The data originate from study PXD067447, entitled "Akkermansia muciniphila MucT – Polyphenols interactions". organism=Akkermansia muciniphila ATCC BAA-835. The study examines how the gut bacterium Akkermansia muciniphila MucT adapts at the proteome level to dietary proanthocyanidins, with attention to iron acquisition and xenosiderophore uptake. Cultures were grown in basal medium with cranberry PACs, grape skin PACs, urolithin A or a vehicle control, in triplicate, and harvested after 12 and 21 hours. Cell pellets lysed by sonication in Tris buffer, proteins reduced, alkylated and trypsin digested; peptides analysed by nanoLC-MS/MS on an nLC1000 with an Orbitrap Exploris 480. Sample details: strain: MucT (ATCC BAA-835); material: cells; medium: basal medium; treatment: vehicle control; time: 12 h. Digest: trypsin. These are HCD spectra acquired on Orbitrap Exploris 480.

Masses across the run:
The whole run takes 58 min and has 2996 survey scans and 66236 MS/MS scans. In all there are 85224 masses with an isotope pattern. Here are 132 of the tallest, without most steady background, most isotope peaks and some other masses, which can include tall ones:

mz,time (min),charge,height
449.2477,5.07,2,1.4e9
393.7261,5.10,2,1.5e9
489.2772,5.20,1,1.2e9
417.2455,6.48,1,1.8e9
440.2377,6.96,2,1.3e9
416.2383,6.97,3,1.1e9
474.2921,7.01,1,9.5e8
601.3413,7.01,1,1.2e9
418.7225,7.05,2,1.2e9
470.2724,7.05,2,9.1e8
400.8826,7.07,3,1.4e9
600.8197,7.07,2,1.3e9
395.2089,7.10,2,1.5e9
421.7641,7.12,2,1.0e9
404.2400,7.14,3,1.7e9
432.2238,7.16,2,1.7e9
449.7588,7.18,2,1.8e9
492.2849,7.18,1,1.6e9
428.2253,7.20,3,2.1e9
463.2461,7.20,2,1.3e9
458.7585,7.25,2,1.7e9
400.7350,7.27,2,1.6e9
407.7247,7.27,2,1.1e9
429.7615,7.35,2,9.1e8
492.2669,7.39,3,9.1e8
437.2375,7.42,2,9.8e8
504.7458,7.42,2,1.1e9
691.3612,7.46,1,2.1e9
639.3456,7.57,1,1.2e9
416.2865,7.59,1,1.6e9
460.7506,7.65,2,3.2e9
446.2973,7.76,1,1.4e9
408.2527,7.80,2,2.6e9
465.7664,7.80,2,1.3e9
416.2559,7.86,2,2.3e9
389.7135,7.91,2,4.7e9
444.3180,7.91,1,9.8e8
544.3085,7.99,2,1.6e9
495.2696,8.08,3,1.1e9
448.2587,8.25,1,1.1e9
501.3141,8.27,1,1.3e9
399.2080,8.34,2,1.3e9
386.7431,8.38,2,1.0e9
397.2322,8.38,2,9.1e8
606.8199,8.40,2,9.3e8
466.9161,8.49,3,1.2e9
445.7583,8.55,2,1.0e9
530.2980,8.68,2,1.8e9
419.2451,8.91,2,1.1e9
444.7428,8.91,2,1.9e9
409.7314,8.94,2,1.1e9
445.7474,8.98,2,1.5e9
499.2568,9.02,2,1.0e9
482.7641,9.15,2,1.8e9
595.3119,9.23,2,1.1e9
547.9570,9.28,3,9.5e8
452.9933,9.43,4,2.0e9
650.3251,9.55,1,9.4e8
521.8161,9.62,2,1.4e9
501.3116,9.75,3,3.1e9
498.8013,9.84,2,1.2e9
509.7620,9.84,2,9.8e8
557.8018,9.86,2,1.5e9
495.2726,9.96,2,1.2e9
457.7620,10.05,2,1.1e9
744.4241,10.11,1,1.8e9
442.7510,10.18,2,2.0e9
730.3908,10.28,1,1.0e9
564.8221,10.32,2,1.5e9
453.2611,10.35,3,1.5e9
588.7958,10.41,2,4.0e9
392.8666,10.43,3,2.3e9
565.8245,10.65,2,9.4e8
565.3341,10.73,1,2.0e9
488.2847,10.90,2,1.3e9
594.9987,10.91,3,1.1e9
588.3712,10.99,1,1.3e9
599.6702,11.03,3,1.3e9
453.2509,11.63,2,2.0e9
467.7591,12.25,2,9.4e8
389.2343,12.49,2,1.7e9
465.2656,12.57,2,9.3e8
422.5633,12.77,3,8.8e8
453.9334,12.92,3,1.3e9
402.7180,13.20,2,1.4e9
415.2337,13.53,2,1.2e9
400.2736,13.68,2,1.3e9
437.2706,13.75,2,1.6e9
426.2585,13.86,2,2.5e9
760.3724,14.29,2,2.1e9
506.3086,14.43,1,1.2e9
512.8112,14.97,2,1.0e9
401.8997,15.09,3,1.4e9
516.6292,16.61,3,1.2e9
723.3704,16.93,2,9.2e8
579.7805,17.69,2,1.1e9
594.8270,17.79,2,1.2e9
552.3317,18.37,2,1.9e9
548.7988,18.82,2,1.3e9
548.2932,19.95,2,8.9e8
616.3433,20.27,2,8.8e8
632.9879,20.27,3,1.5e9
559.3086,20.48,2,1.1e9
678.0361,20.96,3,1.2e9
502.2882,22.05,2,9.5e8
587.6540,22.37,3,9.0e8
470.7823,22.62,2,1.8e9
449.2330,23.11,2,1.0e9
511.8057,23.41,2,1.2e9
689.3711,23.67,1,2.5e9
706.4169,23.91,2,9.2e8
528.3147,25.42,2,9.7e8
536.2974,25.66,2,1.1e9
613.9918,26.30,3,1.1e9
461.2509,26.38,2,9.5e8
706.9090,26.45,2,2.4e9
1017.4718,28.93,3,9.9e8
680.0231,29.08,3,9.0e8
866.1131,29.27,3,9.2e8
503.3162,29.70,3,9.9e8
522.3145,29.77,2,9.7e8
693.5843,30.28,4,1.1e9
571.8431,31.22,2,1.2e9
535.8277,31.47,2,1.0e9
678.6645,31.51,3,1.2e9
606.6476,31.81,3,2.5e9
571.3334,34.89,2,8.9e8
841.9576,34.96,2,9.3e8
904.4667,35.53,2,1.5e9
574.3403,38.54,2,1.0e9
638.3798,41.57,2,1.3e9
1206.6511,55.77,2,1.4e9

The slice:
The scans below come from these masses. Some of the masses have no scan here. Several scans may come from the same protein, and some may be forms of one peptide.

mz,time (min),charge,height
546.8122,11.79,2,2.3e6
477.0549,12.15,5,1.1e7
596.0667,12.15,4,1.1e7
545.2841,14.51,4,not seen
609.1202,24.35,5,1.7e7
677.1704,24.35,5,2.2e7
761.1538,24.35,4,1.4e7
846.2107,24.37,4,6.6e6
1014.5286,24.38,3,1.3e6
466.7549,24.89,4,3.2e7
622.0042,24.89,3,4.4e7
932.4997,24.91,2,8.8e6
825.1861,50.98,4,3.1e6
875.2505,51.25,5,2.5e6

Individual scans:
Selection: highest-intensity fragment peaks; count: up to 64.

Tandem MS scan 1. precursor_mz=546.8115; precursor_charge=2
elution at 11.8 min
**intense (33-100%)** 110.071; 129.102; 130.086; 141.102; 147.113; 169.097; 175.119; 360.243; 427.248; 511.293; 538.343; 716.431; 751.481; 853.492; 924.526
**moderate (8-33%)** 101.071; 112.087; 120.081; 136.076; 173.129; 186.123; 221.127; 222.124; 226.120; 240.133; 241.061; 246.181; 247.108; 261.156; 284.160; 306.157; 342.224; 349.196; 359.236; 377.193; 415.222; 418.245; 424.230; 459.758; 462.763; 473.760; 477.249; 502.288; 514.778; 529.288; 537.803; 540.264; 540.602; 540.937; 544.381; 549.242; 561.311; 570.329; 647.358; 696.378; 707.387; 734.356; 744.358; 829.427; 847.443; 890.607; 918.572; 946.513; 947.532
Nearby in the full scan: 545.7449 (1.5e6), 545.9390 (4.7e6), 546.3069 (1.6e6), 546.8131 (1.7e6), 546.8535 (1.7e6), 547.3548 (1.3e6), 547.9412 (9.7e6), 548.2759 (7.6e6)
What each peak is: 147.113 y1+ +K; 246.181 y2+ +V; 544.381 y5+ +GKL; 716.431 y7+ +GD; 853.492 y8+ +H; 427.248 y8++; 924.526 y9+ +A; 462.763 y9++; 511.293 y10++ +P; 169.097 b2+ +AP; 240.133 b3+ +A; 377.193 b4+ +H; 549.242 b6+ +GD; 734.356 b8+ +GK; 847.443 b9+ +L; 946.513 b10+ +V; 473.760 b10++; 129.102 y1-H2O+; 130.086 y1-NH3+; 418.245 y8-H2O++; 502.288 y10-H2O++; 222.124 b3-H2O+; 829.427 b9-H2O+; 415.222 b9-H2O++; 141.102 a2+; 349.196 a4+; 537.803 precursor-H2O++; 186.123 int GK; 306.157 int PAH; 110.071 imm(H)
Top hit: APAHGDGKLVK
Confidence: 0.99
Competing matches: none found
Protein: Elongation factor G (fusA, B2UMU2)

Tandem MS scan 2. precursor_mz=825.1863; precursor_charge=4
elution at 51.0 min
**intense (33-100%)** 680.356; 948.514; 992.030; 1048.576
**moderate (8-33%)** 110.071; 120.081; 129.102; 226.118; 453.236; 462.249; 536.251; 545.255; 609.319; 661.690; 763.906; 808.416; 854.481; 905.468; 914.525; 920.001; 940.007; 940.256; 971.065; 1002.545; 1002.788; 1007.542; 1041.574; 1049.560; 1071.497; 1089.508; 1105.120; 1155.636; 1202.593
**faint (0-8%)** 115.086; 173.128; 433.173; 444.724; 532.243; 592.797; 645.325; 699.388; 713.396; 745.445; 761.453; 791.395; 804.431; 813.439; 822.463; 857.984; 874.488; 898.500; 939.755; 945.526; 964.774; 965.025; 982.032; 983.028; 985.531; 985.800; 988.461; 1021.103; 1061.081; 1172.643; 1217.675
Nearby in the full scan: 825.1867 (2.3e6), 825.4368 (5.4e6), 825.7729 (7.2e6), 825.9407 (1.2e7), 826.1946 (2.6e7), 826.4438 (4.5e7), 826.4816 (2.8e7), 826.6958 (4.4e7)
What each peak is: 761.453 y12++; 854.481 y14++ +GE; 920.001 y15++ +M; 948.514 y16++ +G; 992.030 y17++ +S; 661.690 y17+++; 1048.576 y18++ +I; 699.388 y18+++; 1105.120 y19++ +L; 1155.636 y20++ +T; 813.439 y21+++ +Q; 988.461 b9+; 1089.508 b10+ +T; 545.255 b10++; 1202.593 b11+ +L; 940.007 y16-NH3++; 983.028 y17-H2O++; 1071.497 b10-H2O+; 536.251 b10-H2O++; 592.797 b11-H2O++; 110.071 imm(H)
Top hit: VKTDEETGQTLISGMGELHLEIIIDRLMR
Confidence: 0.90
Competing matches: none found
Protein: Elongation factor G (fusA, B2UMU2)
Likely co-fragmented peptide: ATMEVILATKIEGLGAEADLVTVK, 3+, precursor 824.79. Ions: 433.173 b4+; 532.243 b5+; 645.325 b6+; 745.445 y7+; 874.488 y8+; 945.526 y9+; 1002.545 y10+

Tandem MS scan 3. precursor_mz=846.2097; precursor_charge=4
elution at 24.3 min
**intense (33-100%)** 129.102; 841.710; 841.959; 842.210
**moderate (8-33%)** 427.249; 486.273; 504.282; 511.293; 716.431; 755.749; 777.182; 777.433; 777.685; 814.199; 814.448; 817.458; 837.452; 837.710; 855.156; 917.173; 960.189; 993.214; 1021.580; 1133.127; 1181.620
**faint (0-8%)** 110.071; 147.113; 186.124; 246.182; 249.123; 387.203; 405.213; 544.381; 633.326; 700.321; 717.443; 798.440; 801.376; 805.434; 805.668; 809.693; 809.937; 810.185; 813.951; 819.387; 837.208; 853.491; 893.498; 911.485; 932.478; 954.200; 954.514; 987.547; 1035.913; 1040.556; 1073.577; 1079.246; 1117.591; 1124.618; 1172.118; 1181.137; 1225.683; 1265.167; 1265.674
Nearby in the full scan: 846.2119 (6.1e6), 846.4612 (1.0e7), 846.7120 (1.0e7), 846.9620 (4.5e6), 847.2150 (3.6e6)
Relative to scan 1, the neutral mass is about 2289.20 Da heavier. Recurring here: that scan's y1+, y2+, y5+, y7+, y8+, y8++ and y10++.
What each peak is: 147.113 y1+ +K; 246.182 y2+ +V; 544.381 y5+ +GKL; 716.431 y7+ +GD; 853.491 y8+ +H; 427.249 y8++; 1021.580 y10+ +PA; 511.293 y10++; 1133.127 y21++; 755.749 y21+++; 798.440 y22+++ +K; 1225.683 y23++ +G; 817.458 y23+++; 855.156 y24+++ +I; 893.498 y25+++ +D; 917.173 y26+++ +A; 960.189 y27+++ +E; 993.214 y28+++ +V; 1035.913 y29+++ +K; 777.182 y29++++; 813.951 y30++++ +F; 405.213 b3+ +EFK; 504.282 b4+ +V; 633.326 b5+ +E; 819.387 b7+ +AD; 932.478 b8+ +I; 1117.591 b10+ +GK; 1181.137 b21++; 1265.167 b23++ +PA; 1079.246 b30+++; 129.102 y1-H2O+; 1124.618 y21-NH3++; 387.203 b3-H2O+; 486.273 b4-H2O+; 801.376 b7-H2O+; 1172.118 b21-H2O++; 249.123 a2+; 841.710 precursor-H2O++++; 841.959 precursor-NH3++++; 186.124 int GK; 110.071 imm(H); 777.433 y29++++ isotope; 777.685 y29++++ 2nd isotope; 814.199 y30++++ isotope; 814.448 y30++++ 2nd isotope; 842.210 precursor-NH3++++ isotope; 1265.674 b23++ isotope
Top hit: EFKVEADIGKPQIAYRETITAPAHGDGKLVK
Confidence: 0.99
Competing matches: none found
Protein: Elongation factor G (fusA, B2UMU2)

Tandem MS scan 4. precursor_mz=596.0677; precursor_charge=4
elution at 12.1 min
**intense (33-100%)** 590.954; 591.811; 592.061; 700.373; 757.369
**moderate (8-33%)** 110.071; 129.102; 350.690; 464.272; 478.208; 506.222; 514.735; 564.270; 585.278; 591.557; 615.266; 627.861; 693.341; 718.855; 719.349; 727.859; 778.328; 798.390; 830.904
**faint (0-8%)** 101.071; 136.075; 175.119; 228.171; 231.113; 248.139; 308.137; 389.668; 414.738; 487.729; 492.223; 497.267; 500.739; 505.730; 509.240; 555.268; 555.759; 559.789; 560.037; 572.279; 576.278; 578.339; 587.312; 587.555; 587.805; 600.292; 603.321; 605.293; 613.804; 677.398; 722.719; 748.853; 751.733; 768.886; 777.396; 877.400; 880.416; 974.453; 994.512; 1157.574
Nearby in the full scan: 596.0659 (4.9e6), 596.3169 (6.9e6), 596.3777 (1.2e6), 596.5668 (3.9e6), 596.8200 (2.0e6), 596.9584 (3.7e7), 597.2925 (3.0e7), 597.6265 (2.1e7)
What each peak is: 603.321 y5+; 700.373 y6+ +P; 350.690 y6++; 414.738 y7++ +K; 464.272 y8++ +V; 627.861 y11++ +VID; 677.398 y12++ +V; 722.719 y20+++; 751.733 y21+++ +S; 514.735 b10++; 564.270 b11++ +V; 613.804 b12++ +V; 727.859 b14++ +ID; 777.396 b15++ +V; 129.102 y1-H2O+; 505.730 b10-H2O++; 506.222 b10-NH3++; 555.268 b11-H2O++; 555.759 b11-NH3++; 605.293 b12-NH3++; 718.855 b14-H2O++; 719.349 b14-NH3++; 768.886 b15-NH3++; 101.071 a1+; 591.557 precursor-H2O++++; 591.811 precursor-NH3++++; 228.171 int VK; 110.071 imm(H); 136.075 imm(Y); 592.061 precursor-NH3++++ isotope
Top hit: QSGGRGQYGHVVIDVKPNERGK
Confidence: 0.90
Competing matches: none found
Protein: Elongation factor G (fusA, B2UMU2)

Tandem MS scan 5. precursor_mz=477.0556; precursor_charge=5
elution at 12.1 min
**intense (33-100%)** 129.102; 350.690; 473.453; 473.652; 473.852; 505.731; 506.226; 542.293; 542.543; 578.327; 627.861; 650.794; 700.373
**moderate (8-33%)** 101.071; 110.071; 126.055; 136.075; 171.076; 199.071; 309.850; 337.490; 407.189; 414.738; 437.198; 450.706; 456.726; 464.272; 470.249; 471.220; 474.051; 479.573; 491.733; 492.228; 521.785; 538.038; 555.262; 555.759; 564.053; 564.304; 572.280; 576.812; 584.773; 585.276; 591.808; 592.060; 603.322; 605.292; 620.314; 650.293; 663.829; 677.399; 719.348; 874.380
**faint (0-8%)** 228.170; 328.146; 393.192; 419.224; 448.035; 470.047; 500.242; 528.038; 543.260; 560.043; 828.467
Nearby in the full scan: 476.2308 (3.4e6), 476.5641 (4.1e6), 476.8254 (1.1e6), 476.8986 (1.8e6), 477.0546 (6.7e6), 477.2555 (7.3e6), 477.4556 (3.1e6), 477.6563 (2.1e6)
Same neutral mass as scan 4, at another charge and at about the same time. The peaks in common include that scan's y5+, y6+, y6++, y7++, y8++, y11++ and y12++.
What each peak is: 603.322 y5+; 700.373 y6+ +P; 350.690 y6++; 828.467 y7+ +K; 414.738 y7++; 464.272 y8++ +V; 309.850 y8+++; 521.785 y9++ +D; 578.327 y10++ +I; 627.861 y11++ +V; 677.399 y12++ +V; 543.260 b6+; 129.102 y1-H2O+; 199.071 b2-NH3+; 874.380 b9-NH3+; 437.198 b9-H2O++; 505.731 b10-H2O++; 506.226 b10-NH3++; 555.262 b11-H2O++; 555.759 b11-NH3++; 605.292 b12-NH3++; 719.348 b14-NH3++; 101.071 a1+; 473.453 precursor-H2O^5; 473.652 precursor-NH3^5; 228.170 int VK; 110.071 imm(H); 136.075 imm(Y); 473.852 precursor-NH3^5 isotope; 474.051 precursor-NH3^5 2nd isotope
Top hit: QSGGRGQYGHVVIDVKPNERGK
Confidence: 0.90
Competing matches: none found
Protein: Elongation factor G (fusA, B2UMU2)

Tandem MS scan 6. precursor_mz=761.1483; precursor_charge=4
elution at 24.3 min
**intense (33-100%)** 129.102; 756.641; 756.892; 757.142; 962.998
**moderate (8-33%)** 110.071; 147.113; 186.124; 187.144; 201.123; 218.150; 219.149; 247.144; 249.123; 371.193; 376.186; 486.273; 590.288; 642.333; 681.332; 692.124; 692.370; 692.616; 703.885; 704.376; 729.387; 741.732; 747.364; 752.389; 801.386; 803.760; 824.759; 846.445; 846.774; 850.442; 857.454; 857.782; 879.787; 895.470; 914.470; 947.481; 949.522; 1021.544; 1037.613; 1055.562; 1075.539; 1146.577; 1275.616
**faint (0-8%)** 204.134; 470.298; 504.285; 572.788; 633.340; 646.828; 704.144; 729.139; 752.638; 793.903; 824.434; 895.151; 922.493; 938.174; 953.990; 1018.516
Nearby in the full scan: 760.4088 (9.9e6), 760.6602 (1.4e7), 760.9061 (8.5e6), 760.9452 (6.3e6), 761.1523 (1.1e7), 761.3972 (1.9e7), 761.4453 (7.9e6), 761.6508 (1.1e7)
Against scan 3, this peptide measures about 340.25 Da lighter. The peaks in common include that scan's b4+ and y1+. Moved by the same mass, divided by the ion's charge: that scan's y5+ to 204.134 (y2+ here), y7+ to 376.186 (y4+ here), y10+ to 681.332 (y7+ here), y21++ to 962.998 (y18++ here), y21+++ to 642.333 (y18+++ here).
What each peak is: 147.113 y1+ +K; 204.134 y2+ +G; 376.186 y4+ +GD; 681.332 y7+ +PAH; 793.903 y15++; 850.442 y16++ +I; 914.470 y17++ +Q; 962.998 y18++ +P; 642.333 y18+++; 1055.562 y20++ +GK; 741.732 y21+++ +I; 803.760 y23+++ +AD; 846.774 y24+++ +E; 879.787 y25+++ +V; 922.493 y26+++ +K; 692.124 y26++++; 504.285 b4+; 129.102 y1-H2O+; 186.124 y2-H2O+; 590.288 y12-NH3++; 953.990 y18-H2O++; 1018.516 y19-NH3++; 486.273 b4-H2O+; 801.386 b7-H2O+; 249.123 a2+; 756.641 precursor-H2O++++; 756.892 precursor-NH3++++; 110.071 imm(H); 692.370 y26++++ isotope; 692.616 y26++++ 2nd isotope; 757.142 precursor-NH3++++ isotope
Top hit: EFKVEADIGKPQIAYRETITAPAHGDGK
Confidence: 0.99
Competing matches: none found
Protein: Elongation factor G (fusA, B2UMU2)
Likely co-fragmented peptide: VFEAGATVDENTLR, 2+, precursor 761.38. Ions: 247.144 b2+; 747.364 y6+; 947.481 y8+; 1075.539 y10+; 1146.577 y11+; 1275.616 y12+

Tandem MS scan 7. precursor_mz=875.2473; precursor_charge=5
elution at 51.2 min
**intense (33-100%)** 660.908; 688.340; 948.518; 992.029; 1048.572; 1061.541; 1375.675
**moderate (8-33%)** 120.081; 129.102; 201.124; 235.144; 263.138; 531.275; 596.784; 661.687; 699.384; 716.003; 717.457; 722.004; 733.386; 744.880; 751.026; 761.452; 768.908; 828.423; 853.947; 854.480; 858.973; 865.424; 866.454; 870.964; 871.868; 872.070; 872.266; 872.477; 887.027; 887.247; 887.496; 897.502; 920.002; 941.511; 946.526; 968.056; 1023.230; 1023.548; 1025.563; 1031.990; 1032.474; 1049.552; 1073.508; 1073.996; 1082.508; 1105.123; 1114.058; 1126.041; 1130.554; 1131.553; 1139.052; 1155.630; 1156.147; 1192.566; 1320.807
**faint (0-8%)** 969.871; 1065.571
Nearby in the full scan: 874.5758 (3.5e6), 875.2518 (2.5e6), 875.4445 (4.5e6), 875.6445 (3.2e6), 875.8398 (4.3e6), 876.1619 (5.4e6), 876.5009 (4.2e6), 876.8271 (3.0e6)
Relative to scan 2, the neutral mass is about 1074.48 Da heavier. The peaks in common include that scan's y15++, y16++, y17++, y17+++, y18++, y18+++, y19++ and y20++. Moved by the same mass, divided by the ion's charge: that scan's b10++ to 1082.508 (b19++ here).
What each peak is: 761.452 y12++; 854.480 y14++ +GE; 920.002 y15++ +M; 948.518 y16++ +G; 992.029 y17++ +S; 661.687 y17+++; 1048.572 y18++ +I; 699.384 y18+++; 1105.123 y19++ +L; 1155.630 y20++ +T; 201.124 b2+ +LS; 1031.990 b18++; 1082.508 b19++ +T; 722.004 b19+++; 1139.052 b20++ +L; 1073.508 b19-H2O++; 1073.996 b19-NH3++; 1130.554 b20-NH3++; 120.081 imm(F)
Top hit: LSEEDPTFRVKTDEETGQTLISGMGELHLEIIIDRLMR
Confidence: 0.60
Competing matches: none of these, probability 0.40
Protein: Elongation factor G (fusA, B2UMU2), if the peptide is right

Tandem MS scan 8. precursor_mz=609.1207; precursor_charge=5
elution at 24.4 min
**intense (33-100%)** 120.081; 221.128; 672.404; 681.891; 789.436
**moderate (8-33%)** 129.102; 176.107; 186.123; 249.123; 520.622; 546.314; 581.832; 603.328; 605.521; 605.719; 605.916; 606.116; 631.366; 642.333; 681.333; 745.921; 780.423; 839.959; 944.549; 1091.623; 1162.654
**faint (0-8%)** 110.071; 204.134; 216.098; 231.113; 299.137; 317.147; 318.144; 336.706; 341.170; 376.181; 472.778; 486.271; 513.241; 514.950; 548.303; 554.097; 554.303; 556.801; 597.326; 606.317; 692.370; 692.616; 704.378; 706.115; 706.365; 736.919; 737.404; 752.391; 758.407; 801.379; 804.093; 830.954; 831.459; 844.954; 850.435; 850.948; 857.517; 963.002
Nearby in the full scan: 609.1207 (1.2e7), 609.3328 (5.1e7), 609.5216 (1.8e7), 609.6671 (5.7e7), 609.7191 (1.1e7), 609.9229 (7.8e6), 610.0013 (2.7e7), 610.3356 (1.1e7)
The same neutral mass as scan 6, at another charge and at about the same time. Shared peaks include that scan's y2+, y4+, y7+, y16++, y18++ and y18+++.
What each peak is: 204.134 y2+ +GK; 376.181 y4+ +GD; 513.241 y5+ +H; 681.333 y7+ +PA; 341.170 y7++; 850.435 y16++; 963.002 y18++ +PQ; 642.333 y18+++; 129.102 y1-H2O+; 186.123 y2-H2O+; 486.271 b4-H2O+; 801.379 b7-H2O+; 249.123 a2+; 605.521 precursor-H2O^5; 605.719 precursor-NH3^5; 110.071 imm(H); 120.081 imm(F); 605.916 precursor-NH3^5 isotope; 606.116 precursor-NH3^5 2nd isotope; 606.317 precursor-NH3^5 3rd isotope
Top hit: EFKVEADIGKPQIAYRETITAPAHGDGK
Confidence: 0.60
Competing matches: none of these, probability 0.40
Protein: Elongation factor G (fusA, B2UMU2), if the peptide is right
Likely co-fragmented peptide: FTSQTVAFSGKPSVTIR, 3+, precursor 609.33. Ions: 672.404 y6+; 857.517 y8+; 944.549 y9+; 1091.623 y10+; 1162.654 y11+

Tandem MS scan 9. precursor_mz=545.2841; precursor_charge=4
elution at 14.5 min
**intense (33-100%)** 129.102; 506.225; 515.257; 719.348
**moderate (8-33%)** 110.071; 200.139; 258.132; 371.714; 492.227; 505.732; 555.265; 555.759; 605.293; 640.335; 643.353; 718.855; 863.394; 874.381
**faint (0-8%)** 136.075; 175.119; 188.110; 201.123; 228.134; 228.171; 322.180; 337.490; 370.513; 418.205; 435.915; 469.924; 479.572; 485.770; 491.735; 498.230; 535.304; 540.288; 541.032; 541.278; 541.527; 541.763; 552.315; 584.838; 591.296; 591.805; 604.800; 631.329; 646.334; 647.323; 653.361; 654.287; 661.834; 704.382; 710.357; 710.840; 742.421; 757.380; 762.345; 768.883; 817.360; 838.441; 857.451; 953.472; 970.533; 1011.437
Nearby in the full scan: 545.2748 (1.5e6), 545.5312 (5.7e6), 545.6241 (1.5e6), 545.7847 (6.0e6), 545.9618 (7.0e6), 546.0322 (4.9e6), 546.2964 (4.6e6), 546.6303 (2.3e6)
What each peak is: 175.119 y1+ +R; 418.205 y3+ +NE; 515.257 y4+ +P; 258.132 y4++; 643.353 y5+ +K; 322.180 y5++; 742.421 y6+ +V; 371.714 y6++; 857.451 y7+ +D; 970.533 y8+ +I; 485.770 y8++; 535.304 y9++ +V; 584.838 y10++ +V; 653.361 y11++ +H; 435.915 y11+++; 505.732 b10++; 337.490 b10+++; 555.265 b11++ +V; 370.513 b11+++; 604.800 b12++ +V; 718.855 b14++ +ID; 479.572 b14+++; 498.230 y4-NH3+; 541.032 precursor-NH3++++; 110.071 imm(H); 136.075 imm(Y)
Top hit: QS(-h2o)GGRGQYGHVVIDVKPNER
Confidence: 0.45
Competing matches: none of these, probability 0.55
Protein: Elongation factor G (fusA, B2UMU2), if the peptide is right

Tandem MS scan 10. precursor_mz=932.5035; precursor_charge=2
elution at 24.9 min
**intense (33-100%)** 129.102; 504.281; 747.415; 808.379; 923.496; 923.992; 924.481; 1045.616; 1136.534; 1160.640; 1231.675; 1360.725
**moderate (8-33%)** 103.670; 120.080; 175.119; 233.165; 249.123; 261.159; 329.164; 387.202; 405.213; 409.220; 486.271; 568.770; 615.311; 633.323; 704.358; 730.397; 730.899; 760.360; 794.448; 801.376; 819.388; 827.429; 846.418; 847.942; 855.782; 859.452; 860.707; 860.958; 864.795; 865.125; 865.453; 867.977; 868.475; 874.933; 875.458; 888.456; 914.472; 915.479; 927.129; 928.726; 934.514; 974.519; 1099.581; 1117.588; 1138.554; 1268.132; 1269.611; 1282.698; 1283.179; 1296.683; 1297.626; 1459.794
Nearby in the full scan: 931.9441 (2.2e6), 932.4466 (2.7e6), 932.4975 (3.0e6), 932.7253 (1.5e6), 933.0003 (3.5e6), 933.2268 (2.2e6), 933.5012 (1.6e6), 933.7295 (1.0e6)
Against scan 3, the neutral mass is about 1517.82 Da lighter. The peaks in common include that scan's b3+, b4+, b5+, b7+ and b10+.
What each peak is: 175.119 y1+ +R; 409.220 y3+ +AY; 747.415 y6+ +PQI; 1045.616 y9+ +IGK; 1160.640 y10+ +D; 1231.675 y11+ +A; 1360.725 y12+ +E; 1459.794 y13+ +V; 730.397 y13++; 794.448 y14++ +K; 867.977 y15++ +F; 405.213 b3+ +EFK; 504.281 b4+ +V; 633.323 b5+ +E; 704.358 b6+ +A; 819.388 b7+ +D; 1117.588 b10+ +IGK; 387.202 b3-H2O+; 486.271 b4-H2O+; 615.311 b5-H2O+; 801.376 b7-H2O+; 1099.581 b10-H2O+; 249.123 a2+; 923.496 precursor-H2O++; 923.992 precursor-NH3++; 120.080 imm(F); 730.899 y13++ isotope; 868.475 y15++ isotope
Top hit: EFKVEADIGKPQIAYR
Confidence: 0.99
Competing matches: none found
Protein: Elongation factor G (fusA, B2UMU2)

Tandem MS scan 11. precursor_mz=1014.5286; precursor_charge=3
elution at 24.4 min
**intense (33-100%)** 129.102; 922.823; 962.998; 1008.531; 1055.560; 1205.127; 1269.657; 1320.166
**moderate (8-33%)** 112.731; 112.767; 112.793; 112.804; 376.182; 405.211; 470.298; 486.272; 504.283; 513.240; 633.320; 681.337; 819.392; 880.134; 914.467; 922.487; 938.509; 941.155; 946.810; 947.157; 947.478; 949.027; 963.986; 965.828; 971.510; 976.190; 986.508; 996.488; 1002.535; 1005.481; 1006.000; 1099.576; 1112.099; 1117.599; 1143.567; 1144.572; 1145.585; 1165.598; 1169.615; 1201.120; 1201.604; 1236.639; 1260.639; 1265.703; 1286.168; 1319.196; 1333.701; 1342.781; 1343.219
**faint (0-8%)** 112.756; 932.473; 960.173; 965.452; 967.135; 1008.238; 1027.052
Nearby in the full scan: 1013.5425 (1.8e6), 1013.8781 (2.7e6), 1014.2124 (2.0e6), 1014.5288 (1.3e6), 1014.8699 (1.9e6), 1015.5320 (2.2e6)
The same neutral mass as scan 6, in a different charge state and at about the same time. Shared peaks include that scan's b4+, y4+, y7+, y17++, y18++, y20++ and y26+++.
What each peak is: 376.182 y4+; 513.240 y5+ +H; 681.337 y7+ +PA; 914.467 y17++; 962.998 y18++ +P; 1027.052 y19++ +K; 1055.560 y20++ +G; 1112.099 y21++ +I; 1169.615 y22++ +D; 1205.127 y23++ +A; 1269.657 y24++ +E; 1319.196 y25++ +V; 922.487 y26+++ +K; 971.510 y27+++ +F; 405.211 b3+ +EFK; 504.283 b4+ +V; 633.320 b5+ +E; 819.392 b7+ +AD; 932.473 b8+ +I; 1117.599 b10+ +GK; 1145.585 b20++; 1333.701 b24++; 129.102 y1-H2O+; 1260.639 y24-H2O++; 486.272 b4-H2O+; 1099.576 b10-H2O+; 1008.531 precursor-H2O+++; 922.823 y26+++ isotope
Top hit: EFKVEADIGKPQIAYRETITAPAHGDGK
Confidence: 0.90
Competing matches: none found
Protein: Elongation factor G (fusA, B2UMU2)

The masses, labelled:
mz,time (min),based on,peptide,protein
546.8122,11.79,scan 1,APAHGDGKLVK,fusA
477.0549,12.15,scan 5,QSGGRGQYGHVVIDVKPNERGK,fusA
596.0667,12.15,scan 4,QSGGRGQYGHVVIDVKPNERGK,fusA
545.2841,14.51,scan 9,QS(-h2o)GGRGQYGHVVIDVKPNER (only a guess),"fusA, if the peptide is right"
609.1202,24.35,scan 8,EFKVEADIGKPQIAYRETITAPAHGDGK (uncertain),"fusA, if the peptide is right"
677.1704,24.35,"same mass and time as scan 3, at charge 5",EFKVEADIGKPQIAYRETITAPAHGDGKLVK,fusA
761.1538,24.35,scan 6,EFKVEADIGKPQIAYRETITAPAHGDGK,fusA
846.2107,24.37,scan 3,EFKVEADIGKPQIAYRETITAPAHGDGKLVK,fusA
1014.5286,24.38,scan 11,EFKVEADIGKPQIAYRETITAPAHGDGK,fusA
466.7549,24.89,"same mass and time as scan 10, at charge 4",EFKVEADIGKPQIAYR,fusA
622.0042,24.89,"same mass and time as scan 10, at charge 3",EFKVEADIGKPQIAYR,fusA
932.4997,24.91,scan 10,EFKVEADIGKPQIAYR,fusA
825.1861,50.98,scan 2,VKTDEETGQTLISGMGELHLEIIIDRLMR,fusA
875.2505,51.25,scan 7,LSEEDPTFRVKTDEETGQTLISGMGELHLEIIIDRLMR (uncertain),"fusA, if the peptide is right"

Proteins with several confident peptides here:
- Scans 1, 2, 3, 4, 5, 6, 10 and 11: 6 peptides of Elongation factor G (fusA, B2UMU2). These scans cover residues 462-543 of its 715 residues. Scans 7, 8 and 9 may belong here too.